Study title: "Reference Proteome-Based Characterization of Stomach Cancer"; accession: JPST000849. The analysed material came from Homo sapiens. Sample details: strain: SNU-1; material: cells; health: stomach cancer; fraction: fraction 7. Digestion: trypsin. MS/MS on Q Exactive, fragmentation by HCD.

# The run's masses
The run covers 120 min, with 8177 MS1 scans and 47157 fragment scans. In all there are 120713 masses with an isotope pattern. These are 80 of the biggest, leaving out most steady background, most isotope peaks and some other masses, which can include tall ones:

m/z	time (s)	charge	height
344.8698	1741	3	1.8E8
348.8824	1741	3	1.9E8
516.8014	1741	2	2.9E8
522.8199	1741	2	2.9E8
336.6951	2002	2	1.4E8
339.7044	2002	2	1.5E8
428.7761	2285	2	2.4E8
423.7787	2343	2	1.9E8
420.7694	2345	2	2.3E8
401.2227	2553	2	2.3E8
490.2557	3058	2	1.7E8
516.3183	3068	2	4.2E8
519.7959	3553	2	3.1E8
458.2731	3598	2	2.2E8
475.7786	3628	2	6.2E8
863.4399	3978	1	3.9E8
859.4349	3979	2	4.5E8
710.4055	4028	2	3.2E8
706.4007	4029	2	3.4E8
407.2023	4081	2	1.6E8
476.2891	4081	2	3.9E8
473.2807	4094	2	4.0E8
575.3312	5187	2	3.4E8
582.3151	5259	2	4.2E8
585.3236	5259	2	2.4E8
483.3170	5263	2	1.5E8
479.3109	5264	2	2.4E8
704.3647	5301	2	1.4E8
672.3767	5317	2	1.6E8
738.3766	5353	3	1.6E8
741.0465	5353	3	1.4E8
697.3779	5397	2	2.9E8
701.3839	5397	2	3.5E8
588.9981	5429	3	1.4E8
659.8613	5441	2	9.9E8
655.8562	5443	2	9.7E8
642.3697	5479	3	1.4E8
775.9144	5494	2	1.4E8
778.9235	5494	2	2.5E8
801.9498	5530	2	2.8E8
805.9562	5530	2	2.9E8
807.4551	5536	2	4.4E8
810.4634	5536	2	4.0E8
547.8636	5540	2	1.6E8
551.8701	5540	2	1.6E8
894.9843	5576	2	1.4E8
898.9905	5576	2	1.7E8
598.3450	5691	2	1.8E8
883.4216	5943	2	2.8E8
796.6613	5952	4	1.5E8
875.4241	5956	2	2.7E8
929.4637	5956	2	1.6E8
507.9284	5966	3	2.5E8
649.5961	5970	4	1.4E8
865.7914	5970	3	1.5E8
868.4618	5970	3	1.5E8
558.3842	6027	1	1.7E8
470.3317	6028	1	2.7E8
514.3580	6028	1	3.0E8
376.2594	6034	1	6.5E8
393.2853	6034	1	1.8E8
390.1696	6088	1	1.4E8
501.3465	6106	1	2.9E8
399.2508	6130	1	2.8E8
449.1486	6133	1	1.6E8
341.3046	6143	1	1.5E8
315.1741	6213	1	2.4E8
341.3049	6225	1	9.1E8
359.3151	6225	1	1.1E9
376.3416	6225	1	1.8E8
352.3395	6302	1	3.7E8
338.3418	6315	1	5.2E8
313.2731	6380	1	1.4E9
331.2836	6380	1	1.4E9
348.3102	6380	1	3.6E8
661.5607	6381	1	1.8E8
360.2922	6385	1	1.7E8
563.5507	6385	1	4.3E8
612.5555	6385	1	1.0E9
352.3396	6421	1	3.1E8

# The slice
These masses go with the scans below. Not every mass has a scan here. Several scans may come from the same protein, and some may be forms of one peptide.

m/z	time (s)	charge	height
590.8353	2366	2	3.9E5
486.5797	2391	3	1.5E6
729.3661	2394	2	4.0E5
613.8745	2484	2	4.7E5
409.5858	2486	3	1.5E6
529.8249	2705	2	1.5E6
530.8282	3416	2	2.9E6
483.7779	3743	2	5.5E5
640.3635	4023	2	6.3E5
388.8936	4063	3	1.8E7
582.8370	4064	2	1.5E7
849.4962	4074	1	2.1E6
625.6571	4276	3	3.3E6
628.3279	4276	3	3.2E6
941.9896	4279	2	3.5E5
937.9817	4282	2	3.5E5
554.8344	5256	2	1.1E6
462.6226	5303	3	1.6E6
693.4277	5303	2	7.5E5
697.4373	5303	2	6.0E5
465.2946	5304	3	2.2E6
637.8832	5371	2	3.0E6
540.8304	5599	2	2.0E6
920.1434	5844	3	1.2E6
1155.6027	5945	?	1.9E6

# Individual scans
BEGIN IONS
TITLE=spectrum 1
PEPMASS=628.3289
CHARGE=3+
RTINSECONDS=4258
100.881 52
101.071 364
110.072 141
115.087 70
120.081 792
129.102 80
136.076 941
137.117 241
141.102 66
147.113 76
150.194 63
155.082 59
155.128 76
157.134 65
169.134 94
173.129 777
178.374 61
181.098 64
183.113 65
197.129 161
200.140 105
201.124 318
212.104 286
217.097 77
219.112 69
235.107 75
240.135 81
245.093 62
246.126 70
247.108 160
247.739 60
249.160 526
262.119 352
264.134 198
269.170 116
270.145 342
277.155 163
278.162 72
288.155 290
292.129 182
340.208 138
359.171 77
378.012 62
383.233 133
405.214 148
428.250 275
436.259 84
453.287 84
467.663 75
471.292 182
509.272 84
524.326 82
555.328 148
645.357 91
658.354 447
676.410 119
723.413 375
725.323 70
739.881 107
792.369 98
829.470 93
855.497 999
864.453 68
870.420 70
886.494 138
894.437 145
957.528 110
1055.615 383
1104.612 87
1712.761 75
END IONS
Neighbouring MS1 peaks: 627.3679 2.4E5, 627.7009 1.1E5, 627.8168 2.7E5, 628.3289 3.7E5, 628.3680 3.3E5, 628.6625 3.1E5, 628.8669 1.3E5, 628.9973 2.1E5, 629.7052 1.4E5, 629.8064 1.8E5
Peak labels: {"155.128": "y1 +K[Label:13C(6)15N(2)]", "269.170": "y2 +N", "340.208": "y3 +A", "453.287": "y4 +L", "524.326": "y5 +A", "829.470": "y8 +PHA", "886.494": "y9 +G", "957.528": "y10 +A", "1104.612": "y11 +F", "658.354": "y13 2+ +PN", "739.881": "y14 2+ +Y", "277.155": "b2 +LY", "405.214": "b3 +Q", "137.117": "y1-H2O", "436.259": "y4-NH3", "249.160": "a2", "359.171": "int(PNF)", "101.071": "Q immonium", "110.072": "H immonium", "120.081": "F immonium", "136.076": "Y immonium"}
Candidates, best first:
- LYQYPNFAGPHAALANK[Label:13C(6)15N(2)], 99%
Protein: Eukaryotic translation initiation factor 2A (EIF2A, Q9BY44)

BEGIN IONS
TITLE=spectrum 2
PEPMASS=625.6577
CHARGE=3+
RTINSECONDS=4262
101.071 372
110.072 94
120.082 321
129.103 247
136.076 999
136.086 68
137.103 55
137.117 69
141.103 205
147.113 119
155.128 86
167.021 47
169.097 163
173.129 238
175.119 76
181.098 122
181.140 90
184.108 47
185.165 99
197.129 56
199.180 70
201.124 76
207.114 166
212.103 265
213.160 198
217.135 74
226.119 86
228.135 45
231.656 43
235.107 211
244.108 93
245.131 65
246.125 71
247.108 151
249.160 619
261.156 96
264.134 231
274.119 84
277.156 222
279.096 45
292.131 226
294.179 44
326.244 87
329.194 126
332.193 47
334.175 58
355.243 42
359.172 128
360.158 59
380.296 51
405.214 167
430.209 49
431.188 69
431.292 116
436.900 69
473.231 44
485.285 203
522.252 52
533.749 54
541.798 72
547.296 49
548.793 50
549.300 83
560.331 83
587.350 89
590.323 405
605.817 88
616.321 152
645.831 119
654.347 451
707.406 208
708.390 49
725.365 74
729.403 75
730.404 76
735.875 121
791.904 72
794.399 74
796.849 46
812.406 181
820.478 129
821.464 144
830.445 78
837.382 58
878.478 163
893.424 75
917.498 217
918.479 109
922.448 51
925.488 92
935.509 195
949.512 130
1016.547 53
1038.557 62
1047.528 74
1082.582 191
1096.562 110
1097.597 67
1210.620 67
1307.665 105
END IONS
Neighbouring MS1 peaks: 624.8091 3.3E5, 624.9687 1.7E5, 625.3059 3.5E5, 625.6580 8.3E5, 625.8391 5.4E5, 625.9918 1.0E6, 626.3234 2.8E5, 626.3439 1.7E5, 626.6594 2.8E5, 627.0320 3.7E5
Compared with scan 1, the neutral mass is about 8.01 Da lighter. The peaks in common include scan 1's b2 and b3. Moved by the same mass: that scan's y1 to 147.113, y2 to 261.156, y3 to 332.193, y8 to 821.464, y9 to 878.478.
Peak labels: {"147.113": "y1 +K", "261.156": "y2 +N", "332.193": "y3 +A", "587.350": "y6 +AAL", "294.179": "y6 2+", "821.464": "y8 +PH", "878.478": "y9 +G", "949.512": "y10 +A", "548.793": "y11 2+ +F", "1210.620": "y12 +N", "605.817": "y12 2+", "1307.665": "y13 +P", "654.347": "y13 2+", "735.875": "y14 2+ +Y", "277.156": "b2 +LY", "405.214": "b3 +Q", "129.103": "y1-H2O", "645.831": "y13-NH3 2+", "249.160": "a2", "226.119": "int(AGP)", "359.172": "int(PNF)", "430.209": "int(PNFA)", "101.071": "Q immonium", "110.072": "H immonium", "120.082": "F immonium", "136.076": "Y immonium"}
Candidates, best first:
- LYQYPNFAGPHAALANK, 99%
Protein: Eukaryotic translation initiation factor 2A (EIF2A, Q9BY44)
Apparently also in the isolation window: AYVSTLMGVPGR, 2+, precursor 625.83. Ions: y1 175.119, b2 235.107, y3 329.194, b3 334.175, y5 485.285, b5 522.252, y6 616.321, y7 729.403

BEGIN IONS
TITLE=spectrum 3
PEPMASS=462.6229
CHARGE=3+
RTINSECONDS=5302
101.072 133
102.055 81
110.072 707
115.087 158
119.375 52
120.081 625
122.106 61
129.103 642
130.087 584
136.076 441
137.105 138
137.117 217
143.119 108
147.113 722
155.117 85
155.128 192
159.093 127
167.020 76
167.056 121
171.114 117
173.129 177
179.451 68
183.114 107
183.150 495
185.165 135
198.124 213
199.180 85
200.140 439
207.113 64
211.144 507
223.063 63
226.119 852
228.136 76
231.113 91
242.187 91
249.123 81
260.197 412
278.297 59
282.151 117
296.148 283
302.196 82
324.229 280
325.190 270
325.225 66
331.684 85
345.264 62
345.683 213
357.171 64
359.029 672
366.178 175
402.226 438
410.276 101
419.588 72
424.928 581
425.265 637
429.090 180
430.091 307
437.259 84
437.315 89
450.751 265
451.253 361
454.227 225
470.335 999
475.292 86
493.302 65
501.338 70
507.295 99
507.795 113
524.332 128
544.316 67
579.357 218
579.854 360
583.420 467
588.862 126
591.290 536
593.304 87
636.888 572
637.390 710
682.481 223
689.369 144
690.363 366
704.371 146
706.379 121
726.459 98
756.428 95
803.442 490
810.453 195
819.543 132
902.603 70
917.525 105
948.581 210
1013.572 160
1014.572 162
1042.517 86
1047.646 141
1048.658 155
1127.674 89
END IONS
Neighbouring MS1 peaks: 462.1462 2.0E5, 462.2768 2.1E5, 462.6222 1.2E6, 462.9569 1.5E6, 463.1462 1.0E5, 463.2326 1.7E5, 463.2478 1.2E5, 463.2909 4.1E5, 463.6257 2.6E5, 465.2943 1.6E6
Peak labels: {"147.113": "y1 +K", "260.197": "y2 +L", "470.335": "y4 +PL", "583.420": "y5 +L", "682.481": "y6 +V", "819.543": "y7 +H", "410.276": "y7 2+", "948.581": "y8 +E", "1047.646": "y9 +V", "524.332": "y9 2+", "636.888": "y11 2+ +PQ", "424.928": "y11 3+", "211.144": "b2 +LP", "704.371": "b6", "803.442": "b7 +V", "402.226": "b7 2+", "1013.572": "b9 +LP", "507.295": "b9 2+", "129.103": "y1-H2O", "130.087": "y1-NH3", "242.187": "y2-H2O", "579.357": "y10-H2O 2+", "579.854": "y10-NH3 2+", "183.150": "a2", "324.229": "int(LPL)", "325.190": "int(PQV)", "366.178": "int(VEH)", "437.315": "int(LPLL)", "454.227": "int(PQVE)", "591.290": "int(PQVEH)", "101.072": "Q immonium", "102.055": "E immonium", "110.072": "H immonium", "425.265": "y11 3+ M+1", "507.795": "b9 2+ M+1", "637.390": "y11 2+ M+1", "1014.572": "b9 M+1", "1048.658": "y9 M+1"}
Candidates, best first:
- LPQVEHVLPLLK, 99%
Protein: Exosome RNA helicase MTR4 (MTREX, P42285)

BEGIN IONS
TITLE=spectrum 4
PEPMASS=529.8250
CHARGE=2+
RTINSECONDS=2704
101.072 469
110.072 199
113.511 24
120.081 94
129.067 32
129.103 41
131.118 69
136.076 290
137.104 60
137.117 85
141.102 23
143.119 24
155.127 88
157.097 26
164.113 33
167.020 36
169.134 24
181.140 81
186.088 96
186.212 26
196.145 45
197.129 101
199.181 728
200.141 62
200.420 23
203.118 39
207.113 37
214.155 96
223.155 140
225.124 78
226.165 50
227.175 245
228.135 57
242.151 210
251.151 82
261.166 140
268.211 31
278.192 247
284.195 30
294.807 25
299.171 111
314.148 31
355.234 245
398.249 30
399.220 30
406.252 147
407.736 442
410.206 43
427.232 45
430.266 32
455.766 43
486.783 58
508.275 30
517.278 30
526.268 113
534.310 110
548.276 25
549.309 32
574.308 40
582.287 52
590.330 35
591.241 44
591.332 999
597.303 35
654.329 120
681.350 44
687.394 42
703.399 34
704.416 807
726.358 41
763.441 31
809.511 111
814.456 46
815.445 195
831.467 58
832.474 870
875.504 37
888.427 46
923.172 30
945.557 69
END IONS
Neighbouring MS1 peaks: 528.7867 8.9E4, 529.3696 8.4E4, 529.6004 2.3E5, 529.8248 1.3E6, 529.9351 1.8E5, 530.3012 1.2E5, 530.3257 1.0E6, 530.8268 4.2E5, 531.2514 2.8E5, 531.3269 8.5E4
Peak labels: {"181.140": "y1 +R[Label:13C(6)]", "278.192": "y2 +P", "406.252": "y3 +Q", "534.310": "y4 +Q", "591.332": "y5 +G", "704.416": "y6 +L", "832.474": "y7 +Q", "945.557": "y8 +L", "227.175": "b2 +LL", "355.234": "b3 +Q", "164.113": "y1-NH3", "261.166": "y2-NH3", "517.278": "y4-NH3", "574.308": "y5-NH3", "687.394": "y6-NH3", "815.445": "y7-NH3", "763.441": "b7-H2O", "199.181": "a2", "186.088": "int(GQ)", "214.155": "int(LQ-CO)", "242.151": "int(LQ)", "299.171": "int(QLG)", "314.148": "int(GQQ)", "427.232": "int(QLGQ)", "101.072": "Q immonium"}
Candidates, best first:
- LLQLGQQPR[Label:13C(6)], 99%
Protein: Plakophilin-3 (PKP3, Q9Y446)

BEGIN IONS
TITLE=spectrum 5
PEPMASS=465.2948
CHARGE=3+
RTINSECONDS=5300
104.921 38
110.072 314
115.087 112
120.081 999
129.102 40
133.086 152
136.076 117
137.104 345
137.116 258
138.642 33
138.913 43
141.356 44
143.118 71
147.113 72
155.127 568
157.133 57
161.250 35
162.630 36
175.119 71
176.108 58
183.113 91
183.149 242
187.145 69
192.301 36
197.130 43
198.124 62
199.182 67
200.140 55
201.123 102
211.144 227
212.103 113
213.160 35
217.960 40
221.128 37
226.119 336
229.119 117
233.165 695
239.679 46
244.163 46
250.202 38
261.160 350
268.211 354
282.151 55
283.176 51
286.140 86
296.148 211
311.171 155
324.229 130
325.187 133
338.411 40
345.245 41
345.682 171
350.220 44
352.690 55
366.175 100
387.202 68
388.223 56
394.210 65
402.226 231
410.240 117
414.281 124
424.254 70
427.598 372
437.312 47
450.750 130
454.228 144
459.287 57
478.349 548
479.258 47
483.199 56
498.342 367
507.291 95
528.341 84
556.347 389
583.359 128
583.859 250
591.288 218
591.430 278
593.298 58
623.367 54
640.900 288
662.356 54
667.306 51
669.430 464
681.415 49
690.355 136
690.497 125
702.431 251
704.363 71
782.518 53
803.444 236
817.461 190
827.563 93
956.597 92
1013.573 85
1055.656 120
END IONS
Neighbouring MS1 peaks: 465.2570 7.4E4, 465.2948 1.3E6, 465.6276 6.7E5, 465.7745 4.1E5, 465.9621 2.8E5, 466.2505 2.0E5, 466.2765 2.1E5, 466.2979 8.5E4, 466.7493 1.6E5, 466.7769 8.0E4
Relative to scan 3, the neutral mass is about 8.02 Da heavier. The peaks in common include that scan's b2, b6, b7, b7 2+, b9 and b9 2+. Moved by the same mass: that scan's y1 to 155.127, y2 to 268.211, y4 to 478.349, y5 to 591.430, y6 to 690.497.
Peak labels: {"155.127": "y1 +K[Label:13C(6)15N(2)]", "268.211": "y2 +L", "478.349": "y4 +PL", "239.679": "y4 2+", "591.430": "y5 +L", "690.497": "y6 +V", "827.563": "y7 +H", "414.281": "y7 2+", "956.597": "y8 +E", "1055.656": "y9 +V", "528.341": "y9 2+", "640.900": "y11 2+ +PQ", "427.598": "y11 3+", "211.144": "b2 +LP", "704.363": "b6", "352.690": "b6 2+", "803.444": "b7 +V", "402.226": "b7 2+", "1013.573": "b9 +LP", "507.291": "b9 2+", "137.116": "y1-H2O", "250.202": "y2-H2O", "583.359": "y10-H2O 2+", "583.859": "y10-NH3 2+", "183.149": "a2", "459.287": "p-H2O 3+", "324.229": "int(LPL)", "325.187": "int(PQV)", "350.220": "int(HVL)", "366.175": "int(VEH)", "437.312": "int(LPLL)", "454.228": "int(PQVE)", "591.288": "int(PQVEH)", "690.355": "int(PQVEHV)", "110.072": "H immonium"}
Candidates, best first:
- LPQVEHVLPLLK[Label:13C(6)15N(2)], 99%
Protein: Exosome RNA helicase MTR4 (MTREX, P42285)

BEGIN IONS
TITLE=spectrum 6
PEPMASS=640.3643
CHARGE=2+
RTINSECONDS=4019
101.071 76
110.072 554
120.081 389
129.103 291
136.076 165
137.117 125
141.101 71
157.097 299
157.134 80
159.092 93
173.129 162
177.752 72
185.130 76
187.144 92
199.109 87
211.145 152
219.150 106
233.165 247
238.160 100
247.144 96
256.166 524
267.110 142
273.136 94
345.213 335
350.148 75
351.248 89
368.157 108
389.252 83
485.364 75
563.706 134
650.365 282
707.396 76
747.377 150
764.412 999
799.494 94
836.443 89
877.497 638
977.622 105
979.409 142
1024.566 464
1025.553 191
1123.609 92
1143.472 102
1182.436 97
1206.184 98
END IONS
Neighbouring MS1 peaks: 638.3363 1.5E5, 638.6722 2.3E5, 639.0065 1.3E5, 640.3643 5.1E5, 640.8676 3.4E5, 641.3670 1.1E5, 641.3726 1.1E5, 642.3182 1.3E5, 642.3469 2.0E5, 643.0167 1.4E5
Peak labels: {"238.160": "y2 +GR[Label:13C(6)]", "351.248": "y3 +L", "650.365": "y6 +GQN", "764.412": "y7 +N", "877.497": "y8 +I", "1024.566": "y9 +F", "157.097": "b2 +GV", "256.166": "b3 +V", "1025.553": "b10-NH3", "129.103": "a2", "219.150": "int(VF-CO)", "247.144": "int(VF)", "101.071": "Q immonium", "120.081": "F immonium"}
Candidates, best first:
- GVVFINGQNLGR[Label:13C(6)], 99%
Protein: Beta-galactosidase-1-like protein 2 (GLB1L2, Q8IW92)

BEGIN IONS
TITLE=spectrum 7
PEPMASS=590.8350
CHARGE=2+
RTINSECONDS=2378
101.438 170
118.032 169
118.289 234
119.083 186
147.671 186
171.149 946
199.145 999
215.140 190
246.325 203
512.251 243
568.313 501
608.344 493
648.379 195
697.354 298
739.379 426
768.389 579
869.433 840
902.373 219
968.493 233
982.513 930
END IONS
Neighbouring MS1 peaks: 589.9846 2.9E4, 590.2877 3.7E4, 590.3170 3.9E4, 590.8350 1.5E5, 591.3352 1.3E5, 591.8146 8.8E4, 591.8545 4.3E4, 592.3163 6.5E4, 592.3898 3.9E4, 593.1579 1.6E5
Peak labels: {"568.313": "y6", "697.354": "y7 +E", "768.389": "y8 +A", "869.433": "y9 +T", "982.513": "y10 +L", "199.145": "b2 +VV", "171.149": "a2", "215.140": "int(LT)"}
Candidates, best first:
- VVLTAEVSGGSR[Label:13C(6)], 90%
Protein: Sortilin (SORT1, Q99523)

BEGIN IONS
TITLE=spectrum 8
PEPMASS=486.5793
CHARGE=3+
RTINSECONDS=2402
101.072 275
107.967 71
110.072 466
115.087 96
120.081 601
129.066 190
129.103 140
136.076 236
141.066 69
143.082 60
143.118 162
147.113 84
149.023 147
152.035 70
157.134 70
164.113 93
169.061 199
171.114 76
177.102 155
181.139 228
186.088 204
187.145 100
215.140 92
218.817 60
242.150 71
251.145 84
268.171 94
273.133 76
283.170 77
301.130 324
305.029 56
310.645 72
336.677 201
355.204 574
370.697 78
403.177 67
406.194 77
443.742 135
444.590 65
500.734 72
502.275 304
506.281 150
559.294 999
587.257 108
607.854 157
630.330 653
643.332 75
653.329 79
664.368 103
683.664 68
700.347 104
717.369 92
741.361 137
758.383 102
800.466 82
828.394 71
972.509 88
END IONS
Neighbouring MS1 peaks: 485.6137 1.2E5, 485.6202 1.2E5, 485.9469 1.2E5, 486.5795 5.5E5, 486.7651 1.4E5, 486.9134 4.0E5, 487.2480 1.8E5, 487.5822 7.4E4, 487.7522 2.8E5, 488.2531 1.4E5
Peak labels: {"181.139": "y1 +R[Label:13C(6)]", "268.171": "y2 +S", "355.204": "y3 +S", "502.275": "y4 +F", "559.294": "y5 +G", "630.330": "y6 +A", "758.383": "y7 +Q", "972.509": "y9 +TL", "186.088": "b2 +GQ", "587.257": "b5 +YHT", "700.347": "b6 +L", "828.394": "b7 +Q", "164.113": "y1-NH3", "251.145": "y2-NH3", "741.361": "y7-NH3", "370.697": "y7-H2O 2+", "169.061": "b2-NH3", "406.194": "b7-NH3 2+", "129.066": "int(AG)", "187.145": "int(TL-CO)", "215.140": "int(TL)", "242.150": "int(LQ)", "273.133": "int(YH-CO)", "301.130": "int(YH)", "101.072": "Q immonium", "110.072": "H immonium", "120.081": "F immonium", "136.076": "Y immonium"}
Candidates, best first:
- GQYHTLQAGFSSR[Label:13C(6)], 99%
Protein: Plakophilin-3 (PKP3, Q9Y446)

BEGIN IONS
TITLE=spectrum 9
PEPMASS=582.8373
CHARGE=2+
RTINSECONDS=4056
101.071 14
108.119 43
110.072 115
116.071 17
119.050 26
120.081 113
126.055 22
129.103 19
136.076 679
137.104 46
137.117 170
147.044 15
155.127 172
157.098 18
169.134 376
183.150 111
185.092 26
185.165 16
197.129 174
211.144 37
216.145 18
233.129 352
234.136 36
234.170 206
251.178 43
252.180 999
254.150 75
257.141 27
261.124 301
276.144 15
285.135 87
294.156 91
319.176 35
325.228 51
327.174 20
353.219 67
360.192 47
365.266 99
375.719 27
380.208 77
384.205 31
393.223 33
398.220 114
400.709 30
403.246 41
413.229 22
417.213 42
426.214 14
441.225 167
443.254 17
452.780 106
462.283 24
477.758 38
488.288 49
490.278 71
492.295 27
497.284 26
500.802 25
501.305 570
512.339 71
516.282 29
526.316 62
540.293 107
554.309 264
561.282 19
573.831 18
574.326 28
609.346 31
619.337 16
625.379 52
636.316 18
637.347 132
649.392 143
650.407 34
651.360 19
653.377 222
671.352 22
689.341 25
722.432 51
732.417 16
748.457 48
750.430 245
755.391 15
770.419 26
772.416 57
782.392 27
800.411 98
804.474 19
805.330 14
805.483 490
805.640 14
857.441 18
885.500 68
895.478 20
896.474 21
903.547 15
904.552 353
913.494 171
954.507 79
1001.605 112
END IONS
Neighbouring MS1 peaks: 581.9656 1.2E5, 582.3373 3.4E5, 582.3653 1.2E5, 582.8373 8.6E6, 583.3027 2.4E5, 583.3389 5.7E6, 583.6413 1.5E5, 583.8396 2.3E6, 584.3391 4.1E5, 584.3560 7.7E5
Peak labels: {"155.127": "y1 +K[Label:13C(6)15N(2)]", "252.180": "y2 +P", "365.266": "y3 +L", "649.392": "y5 +HF", "748.457": "y6 +V", "805.483": "y7 +G", "403.246": "y7 2+", "904.552": "y8 +V", "452.780": "y8 2+", "1001.605": "y9 +P", "501.305": "y9 2+", "261.124": "b2 +YP", "360.192": "b3 +V", "417.213": "b4 +G", "516.282": "b5 +V", "327.174": "b6 2+ +H", "800.411": "b7 +F", "400.709": "b7 2+", "913.494": "b8 +L", "137.117": "y1-H2O", "234.170": "y2-H2O", "782.392": "b7-H2O", "895.478": "b8-H2O", "233.129": "a2", "488.288": "a5", "772.416": "a7", "885.500": "a8", "573.831": "p-H2O 2+", "574.326": "p-NH3 2+", "129.103": "int(VG-CO)", "157.098": "int(VG)", "169.134": "int(PV-CO)", "183.150": "int(LP-CO)", "197.129": "int(PV)", "211.144": "int(LP)", "254.150": "int(PVG)", "257.141": "int(HF-CO)", "285.135": "int(HF)", "294.156": "int(GVH)", "353.219": "int(PVGV)", "384.205": "int(VHF)", "393.223": "int(VGVH)", "398.220": "int(HFL)", "441.225": "int(GVHF)", "490.278": "int(PVGVH)", "637.347": "int(PVGVHF)", "110.072": "H immonium", "120.081": "F immonium", "136.076": "Y immonium", "896.474": "b8-H2O M+1"}
Candidates, best first:
- YPVGVHFLPK[Label:13C(6)15N(2)], 99%
Protein: Adenosylhomocysteinase (AHCY, P23526)

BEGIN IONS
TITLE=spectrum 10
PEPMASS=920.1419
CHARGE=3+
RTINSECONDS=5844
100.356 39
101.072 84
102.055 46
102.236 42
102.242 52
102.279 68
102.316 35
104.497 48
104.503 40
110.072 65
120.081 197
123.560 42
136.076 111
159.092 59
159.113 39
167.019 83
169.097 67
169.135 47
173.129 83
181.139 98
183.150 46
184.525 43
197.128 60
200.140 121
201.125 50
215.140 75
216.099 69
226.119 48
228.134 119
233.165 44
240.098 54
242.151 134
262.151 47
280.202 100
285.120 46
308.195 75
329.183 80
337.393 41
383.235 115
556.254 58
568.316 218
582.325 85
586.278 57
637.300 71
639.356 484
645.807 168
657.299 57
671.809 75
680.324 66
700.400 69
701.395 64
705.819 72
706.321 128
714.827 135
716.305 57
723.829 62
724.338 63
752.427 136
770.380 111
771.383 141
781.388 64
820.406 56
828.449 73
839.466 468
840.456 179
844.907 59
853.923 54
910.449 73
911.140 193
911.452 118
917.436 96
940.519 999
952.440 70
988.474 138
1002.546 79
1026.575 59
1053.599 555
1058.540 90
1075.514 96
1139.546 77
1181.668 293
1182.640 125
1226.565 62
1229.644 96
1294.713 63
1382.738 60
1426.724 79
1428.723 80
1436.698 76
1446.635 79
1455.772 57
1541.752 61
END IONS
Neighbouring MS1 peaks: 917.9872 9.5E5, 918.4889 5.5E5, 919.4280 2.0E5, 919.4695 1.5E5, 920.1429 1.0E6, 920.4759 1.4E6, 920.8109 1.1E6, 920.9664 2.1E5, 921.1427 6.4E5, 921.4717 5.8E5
Peak labels: {"181.139": "y1 +R[Label:13C(6)]", "383.235": "y3 +TT", "568.316": "y5 +NA", "639.356": "y6 +A", "752.427": "y7 +I", "839.466": "y8 +S", "940.519": "y9 +T", "1053.599": "y10 +I", "1181.668": "y11 +Q", "556.254": "b5", "657.299": "b6 +T", "770.380": "b7 +I", "917.436": "b8 +F", "988.474": "b9 +A", "1075.514": "b10 +S", "645.807": "b12 2+ +NT", "582.325": "y11-H2O 2+", "586.278": "b11-H2O 2+", "637.300": "b12-NH3 2+", "680.324": "b13-H2O 2+", "723.829": "b14-H2O 2+", "724.338": "b14-NH3 2+", "844.907": "b16-NH3 2+", "262.151": "a3", "173.129": "int(SL-CO)", "197.128": "int(TI-H2O)", "201.125": "int(SL)", "215.140": "int(TI)", "216.099": "int(NT)", "242.151": "int(LQ)", "329.183": "int(SLQ)", "101.072": "Q immonium", "102.055": "E immonium", "110.072": "H immonium", "120.081": "F immonium"}
Candidates, best first:
- FAAEHTIFASNTSSLQITSIANATTR[Label:13C(6)], 99%
Protein: Hydroxyacyl-coenzyme A dehydrogenase, mitochondrial (HADH, Q16836)

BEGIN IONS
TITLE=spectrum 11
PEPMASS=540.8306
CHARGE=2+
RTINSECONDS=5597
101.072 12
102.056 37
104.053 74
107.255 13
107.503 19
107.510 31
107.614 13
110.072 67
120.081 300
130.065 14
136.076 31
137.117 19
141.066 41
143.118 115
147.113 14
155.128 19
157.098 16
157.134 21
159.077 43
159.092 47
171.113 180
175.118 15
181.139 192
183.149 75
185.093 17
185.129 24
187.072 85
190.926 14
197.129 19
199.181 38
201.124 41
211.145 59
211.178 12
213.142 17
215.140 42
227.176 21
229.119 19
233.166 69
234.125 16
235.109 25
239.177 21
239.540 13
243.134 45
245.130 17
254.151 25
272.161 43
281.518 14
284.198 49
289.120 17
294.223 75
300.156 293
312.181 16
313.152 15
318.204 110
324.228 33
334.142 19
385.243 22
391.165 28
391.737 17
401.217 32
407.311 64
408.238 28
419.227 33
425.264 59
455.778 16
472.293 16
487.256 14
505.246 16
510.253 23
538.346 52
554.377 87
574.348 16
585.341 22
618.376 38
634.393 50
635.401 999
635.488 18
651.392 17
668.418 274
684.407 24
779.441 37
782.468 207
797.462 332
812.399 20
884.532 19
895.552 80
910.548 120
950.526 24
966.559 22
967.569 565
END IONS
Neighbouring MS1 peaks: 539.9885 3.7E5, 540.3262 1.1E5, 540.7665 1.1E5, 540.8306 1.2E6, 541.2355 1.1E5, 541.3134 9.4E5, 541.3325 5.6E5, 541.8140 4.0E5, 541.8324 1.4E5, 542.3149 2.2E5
Peak labels: {"181.139": "y1 +R[Label:13C(6)]", "294.223": "y2 +L", "407.311": "y3 +L", "554.377": "y4 +F", "668.418": "y5 +N", "797.462": "y6 +E", "910.548": "y7 +L", "455.778": "y7 2+", "967.569": "y8 +G", "171.113": "b2 +IG", "284.198": "b3 +L", "651.392": "y5-NH3", "510.253": "b5-NH3", "143.118": "a2", "199.181": "int(LL-CO)", "215.140": "int(LE-CO)", "227.176": "int(LL)", "243.134": "int(LE)", "300.156": "int(GLE)", "391.165": "int(ENF)", "102.056": "E immonium", "120.081": "F immonium"}
Candidates, best first:
- IGLENFLLR[Label:13C(6)], 99%
Protein: Sorting nexin-4 (SNX4, O95219)

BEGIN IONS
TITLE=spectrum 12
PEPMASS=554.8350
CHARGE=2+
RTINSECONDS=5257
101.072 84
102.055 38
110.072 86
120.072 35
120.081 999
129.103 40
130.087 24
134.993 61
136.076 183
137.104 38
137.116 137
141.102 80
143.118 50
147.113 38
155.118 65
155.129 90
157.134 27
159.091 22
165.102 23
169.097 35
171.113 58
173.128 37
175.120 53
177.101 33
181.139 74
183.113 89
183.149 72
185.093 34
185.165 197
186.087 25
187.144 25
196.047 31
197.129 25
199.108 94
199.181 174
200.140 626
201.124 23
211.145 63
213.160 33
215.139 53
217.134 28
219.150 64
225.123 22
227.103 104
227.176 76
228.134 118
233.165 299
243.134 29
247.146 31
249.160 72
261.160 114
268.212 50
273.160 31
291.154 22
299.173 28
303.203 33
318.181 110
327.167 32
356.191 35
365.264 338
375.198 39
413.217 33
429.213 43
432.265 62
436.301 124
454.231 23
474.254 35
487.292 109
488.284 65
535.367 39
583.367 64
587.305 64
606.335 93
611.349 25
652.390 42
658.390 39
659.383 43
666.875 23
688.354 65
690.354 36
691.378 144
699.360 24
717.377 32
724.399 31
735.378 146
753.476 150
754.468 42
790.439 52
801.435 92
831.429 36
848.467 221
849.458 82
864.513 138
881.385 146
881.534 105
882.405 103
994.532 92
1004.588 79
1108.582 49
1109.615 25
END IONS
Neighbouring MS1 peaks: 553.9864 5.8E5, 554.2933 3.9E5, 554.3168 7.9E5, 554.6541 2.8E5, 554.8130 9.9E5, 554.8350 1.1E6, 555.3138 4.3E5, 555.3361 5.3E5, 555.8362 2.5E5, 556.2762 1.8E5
Peak labels: {"155.129": "y1 +K[Label:13C(6)15N(2)]", "268.212": "y2 +L", "365.264": "y3 +P", "436.301": "y4 +A", "583.367": "y5 +F", "753.476": "y7 +GL", "881.534": "y8 +Q", "228.134": "b2 +NI", "356.191": "b3 +Q", "413.217": "b4 +G", "137.116": "y1-H2O", "864.513": "y8-NH3", "200.140": "a2", "299.173": "int(IQG)", "318.181": "int(GLF)", "101.072": "Q immonium", "120.081": "F immonium"}
Candidates, best first:
- NIQGLFAPLK[Label:13C(6)15N(2)], 99%
Protein: Proteasome maturation protein (POMP, Q9Y244)

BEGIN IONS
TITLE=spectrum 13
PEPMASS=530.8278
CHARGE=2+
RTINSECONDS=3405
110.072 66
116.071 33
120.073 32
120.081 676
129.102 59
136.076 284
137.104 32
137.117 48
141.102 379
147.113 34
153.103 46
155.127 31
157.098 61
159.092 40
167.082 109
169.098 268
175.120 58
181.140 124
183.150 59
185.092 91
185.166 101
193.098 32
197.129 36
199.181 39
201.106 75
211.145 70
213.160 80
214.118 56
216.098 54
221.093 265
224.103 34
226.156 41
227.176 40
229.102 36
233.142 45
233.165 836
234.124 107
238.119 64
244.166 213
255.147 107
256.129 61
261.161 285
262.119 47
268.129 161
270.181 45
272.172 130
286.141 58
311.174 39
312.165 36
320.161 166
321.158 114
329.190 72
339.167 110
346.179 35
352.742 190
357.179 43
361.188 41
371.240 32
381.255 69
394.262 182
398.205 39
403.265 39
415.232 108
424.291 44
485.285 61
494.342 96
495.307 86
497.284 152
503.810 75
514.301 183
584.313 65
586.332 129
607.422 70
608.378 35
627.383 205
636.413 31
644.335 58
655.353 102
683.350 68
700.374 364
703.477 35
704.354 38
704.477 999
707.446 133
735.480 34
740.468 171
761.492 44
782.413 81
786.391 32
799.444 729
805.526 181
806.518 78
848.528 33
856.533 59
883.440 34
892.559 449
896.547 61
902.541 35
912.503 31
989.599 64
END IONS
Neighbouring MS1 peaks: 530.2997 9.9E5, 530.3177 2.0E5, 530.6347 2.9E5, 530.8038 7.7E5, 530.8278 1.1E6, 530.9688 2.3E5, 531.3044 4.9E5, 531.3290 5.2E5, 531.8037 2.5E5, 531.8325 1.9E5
Peak labels: {"181.140": "y1 +R[Label:13C(6)]", "381.255": "y3 +TV", "494.342": "y4 +L", "607.422": "y5 +L", "704.477": "y6 +P", "352.742": "y6 2+", "805.526": "y7 +T", "403.265": "y7 2+", "892.559": "y8 +S", "989.599": "y9 +P", "495.307": "y9 2+", "169.098": "b2 +AP", "256.129": "b3 +S", "357.179": "b4 +T", "394.262": "y7-H2O 2+", "238.119": "b3-H2O", "339.167": "b4-H2O", "141.102": "a2", "268.129": "int(PST-H2O)", "286.141": "int(PST)"}
Candidates, best first:
- APSTPLLTVR[Label:13C(6)], 99%
Protein: Eukaryotic translation initiation factor 2A (EIF2A, Q9BY44)

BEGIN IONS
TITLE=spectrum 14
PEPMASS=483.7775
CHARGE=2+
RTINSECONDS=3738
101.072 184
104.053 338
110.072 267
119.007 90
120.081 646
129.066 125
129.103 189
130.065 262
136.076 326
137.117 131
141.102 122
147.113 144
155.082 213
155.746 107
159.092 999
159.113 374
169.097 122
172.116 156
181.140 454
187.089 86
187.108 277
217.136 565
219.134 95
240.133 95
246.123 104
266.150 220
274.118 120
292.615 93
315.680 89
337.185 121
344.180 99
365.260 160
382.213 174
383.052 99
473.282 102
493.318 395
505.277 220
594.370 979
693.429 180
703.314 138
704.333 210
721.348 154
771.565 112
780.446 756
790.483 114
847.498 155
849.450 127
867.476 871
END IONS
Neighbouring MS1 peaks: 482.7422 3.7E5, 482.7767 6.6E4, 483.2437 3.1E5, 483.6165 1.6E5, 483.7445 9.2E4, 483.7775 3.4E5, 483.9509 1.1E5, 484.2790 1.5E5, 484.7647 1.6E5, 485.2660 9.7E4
Peak labels: {"181.140": "y1 +R[Label:13C(6)]", "365.260": "y3 +AL", "493.318": "y4 +Q", "594.370": "y5 +T", "780.446": "y6 +W", "867.476": "y7 +S", "187.108": "b2 +VS", "382.213": "y6-NH3 2+", "169.097": "b2-H2O", "159.113": "a2", "246.123": "int(SW-CO)", "274.118": "int(SW)", "101.072": "Q immonium", "159.092": "W immonium"}
Candidates, best first:
- VSWTQALR[Label:13C(6)], 99%
Protein: Nuclear respiratory factor 1 (NRF1, Q16656)

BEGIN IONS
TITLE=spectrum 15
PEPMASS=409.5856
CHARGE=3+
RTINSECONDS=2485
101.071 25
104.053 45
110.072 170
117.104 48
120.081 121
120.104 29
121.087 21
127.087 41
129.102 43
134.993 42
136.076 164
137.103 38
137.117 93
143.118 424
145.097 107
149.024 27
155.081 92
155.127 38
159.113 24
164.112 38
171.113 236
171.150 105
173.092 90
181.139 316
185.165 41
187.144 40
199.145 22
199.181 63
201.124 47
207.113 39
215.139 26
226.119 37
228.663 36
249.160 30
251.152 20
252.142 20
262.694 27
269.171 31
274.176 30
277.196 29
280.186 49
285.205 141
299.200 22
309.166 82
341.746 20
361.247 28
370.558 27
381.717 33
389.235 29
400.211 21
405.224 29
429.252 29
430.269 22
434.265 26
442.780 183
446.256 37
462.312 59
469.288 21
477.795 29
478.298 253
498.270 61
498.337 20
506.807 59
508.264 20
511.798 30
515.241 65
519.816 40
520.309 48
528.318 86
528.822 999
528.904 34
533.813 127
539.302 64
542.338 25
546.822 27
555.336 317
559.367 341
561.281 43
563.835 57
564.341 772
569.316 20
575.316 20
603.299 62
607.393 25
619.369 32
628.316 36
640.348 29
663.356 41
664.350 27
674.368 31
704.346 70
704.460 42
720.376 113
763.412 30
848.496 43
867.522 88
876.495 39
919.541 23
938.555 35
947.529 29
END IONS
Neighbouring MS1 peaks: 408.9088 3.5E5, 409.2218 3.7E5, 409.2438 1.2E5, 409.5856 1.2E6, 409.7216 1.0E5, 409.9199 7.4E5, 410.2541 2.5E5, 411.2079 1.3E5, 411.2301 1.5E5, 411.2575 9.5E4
Peak labels: {"181.139": "y1 +R[Label:13C(6)]", "462.312": "y4 +PAL", "559.367": "y5 +P", "280.186": "y5 2+", "361.247": "y6 2+ +R[Label:13C(6)]", "442.780": "y7 2+ +Y", "478.298": "y8 2+ +A", "528.822": "y9 2+ +T", "564.341": "y10 2+ +A", "171.113": "b2 +VA", "164.112": "y1-NH3", "277.196": "y2-NH3", "542.338": "y5-NH3", "704.460": "y6-NH3", "867.522": "y7-NH3", "434.265": "y7-NH3 2+", "938.555": "y8-NH3", "519.816": "y9-H2O 2+", "520.309": "y9-NH3 2+", "555.336": "y10-H2O 2+", "143.118": "a2", "145.097": "int(AT-CO)", "155.081": "int(AT-H2O)", "173.092": "int(AT)", "136.076": "Y immonium"}
Candidates, best first:
- VATAYR[Label:13C(6)]PPALR[Label:13C(6)], 99%
Protein: Eukaryotic translation initiation factor 2A (EIF2A, Q9BY44)

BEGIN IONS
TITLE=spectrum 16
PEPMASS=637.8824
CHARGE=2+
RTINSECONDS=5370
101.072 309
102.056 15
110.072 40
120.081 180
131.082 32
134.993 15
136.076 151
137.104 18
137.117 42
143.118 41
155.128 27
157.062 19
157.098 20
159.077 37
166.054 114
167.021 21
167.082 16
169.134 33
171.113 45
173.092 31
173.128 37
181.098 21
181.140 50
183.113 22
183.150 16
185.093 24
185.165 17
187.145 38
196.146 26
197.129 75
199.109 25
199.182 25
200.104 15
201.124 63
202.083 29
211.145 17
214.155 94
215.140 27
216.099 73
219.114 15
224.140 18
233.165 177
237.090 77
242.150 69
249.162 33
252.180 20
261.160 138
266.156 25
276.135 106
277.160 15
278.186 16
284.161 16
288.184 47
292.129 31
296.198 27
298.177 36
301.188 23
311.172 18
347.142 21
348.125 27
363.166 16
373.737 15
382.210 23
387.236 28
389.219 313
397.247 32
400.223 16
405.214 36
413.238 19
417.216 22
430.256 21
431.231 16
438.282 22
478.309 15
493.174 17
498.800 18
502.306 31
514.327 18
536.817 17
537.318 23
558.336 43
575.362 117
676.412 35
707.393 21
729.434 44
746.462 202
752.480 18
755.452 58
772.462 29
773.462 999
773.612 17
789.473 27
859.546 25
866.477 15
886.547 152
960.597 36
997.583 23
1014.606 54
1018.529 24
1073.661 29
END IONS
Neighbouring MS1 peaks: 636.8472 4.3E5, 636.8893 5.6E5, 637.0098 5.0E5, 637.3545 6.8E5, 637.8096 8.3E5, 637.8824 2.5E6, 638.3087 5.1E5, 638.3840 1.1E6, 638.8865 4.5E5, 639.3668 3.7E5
Peak labels: {"181.140": "y1 +R[Label:13C(6)]", "478.309": "y4 +PLS", "575.362": "y5 +P", "288.184": "y5 2+", "676.412": "y6 +T", "773.462": "y7 +P", "387.236": "y7 2+", "886.547": "y8 +L", "1014.606": "y9 +Q", "261.160": "b2 +LF", "389.219": "b3 +Q", "502.306": "b4 +L", "558.336": "y5-NH3", "755.452": "y7-H2O", "997.583": "y9-NH3", "498.800": "y9-H2O 2+", "233.165": "a2", "171.113": "int(PT-CO)", "173.128": "int(LS-CO)", "181.098": "int(PT-H2O)", "183.113": "int(LS-H2O)", "183.150": "int(LP-CO)", "199.109": "int(PT)", "201.124": "int(LS)", "211.145": "int(LP)", "214.155": "int(QL-CO)", "242.150": "int(QL)", "276.135": "int(FQ)", "298.177": "int(PLS)", "101.072": "Q immonium", "120.081": "F immonium"}
Candidates, best first:
- LFQLPTPPLSR[Label:13C(6)], 99%
Protein: Choline/ethanolaminephosphotransferase 1 (CEPT1, Q9Y6K0)

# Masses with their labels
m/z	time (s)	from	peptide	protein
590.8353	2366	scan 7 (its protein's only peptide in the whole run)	VVLTAEVSGGSR[Label:13C(6)]	SORT1 (rests on one peptide)
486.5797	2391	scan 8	GQYHTLQAGFSSR[Label:13C(6)]	PKP3
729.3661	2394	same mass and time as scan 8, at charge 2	GQYHTLQAGFSSR[Label:13C(6)]	PKP3
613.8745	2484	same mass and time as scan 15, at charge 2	VATAYR[Label:13C(6)]PPALR[Label:13C(6)]	EIF2A
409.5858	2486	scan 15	VATAYR[Label:13C(6)]PPALR[Label:13C(6)]	EIF2A
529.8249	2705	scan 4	LLQLGQQPR[Label:13C(6)]	PKP3
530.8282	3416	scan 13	APSTPLLTVR[Label:13C(6)]	EIF2A
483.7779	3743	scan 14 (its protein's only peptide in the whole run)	VSWTQALR[Label:13C(6)]	NRF1 (rests on one peptide)
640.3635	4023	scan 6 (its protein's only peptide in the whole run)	GVVFINGQNLGR[Label:13C(6)]	GLB1L2 (rests on one peptide)
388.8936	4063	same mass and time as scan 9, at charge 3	YPVGVHFLPK[Label:13C(6)15N(2)]	AHCY
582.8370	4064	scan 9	YPVGVHFLPK[Label:13C(6)15N(2)]	AHCY
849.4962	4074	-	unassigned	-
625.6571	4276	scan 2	LYQYPNFAGPHAALANK	EIF2A
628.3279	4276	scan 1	LYQYPNFAGPHAALANK[Label:13C(6)15N(2)]	EIF2A
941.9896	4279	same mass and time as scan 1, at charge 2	LYQYPNFAGPHAALANK[Label:13C(6)15N(2)]	EIF2A
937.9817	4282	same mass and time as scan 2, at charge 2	LYQYPNFAGPHAALANK	EIF2A
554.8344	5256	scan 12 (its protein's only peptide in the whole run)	NIQGLFAPLK[Label:13C(6)15N(2)]	POMP (rests on one peptide)
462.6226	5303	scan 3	LPQVEHVLPLLK	MTREX
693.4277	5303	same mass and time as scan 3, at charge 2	LPQVEHVLPLLK	MTREX
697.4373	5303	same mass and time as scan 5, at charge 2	LPQVEHVLPLLK[Label:13C(6)15N(2)]	MTREX
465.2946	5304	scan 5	LPQVEHVLPLLK[Label:13C(6)15N(2)]	MTREX
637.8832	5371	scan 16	LFQLPTPPLSR[Label:13C(6)]	CEPT1
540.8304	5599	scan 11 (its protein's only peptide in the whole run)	IGLENFLLR[Label:13C(6)]	SNX4 (rests on one peptide)
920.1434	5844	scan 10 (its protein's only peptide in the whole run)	FAAEHTIFASNTSSLQITSIANATTR[Label:13C(6)]	HADH (rests on one peptide)
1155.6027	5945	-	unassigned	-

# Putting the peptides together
- Scans 1, 2, 13 and 15: 3 peptides of Eukaryotic translation initiation factor 2A (EIF2A, Q9BY44). These scans cover residues 2-11, 200-216 and 442-452 of its 585 residues.
- Scans 4 and 8: 2 peptides of Plakophilin-3 (PKP3, Q9Y446). These scans cover residues 54-62 and 82-94 of its 797 residues.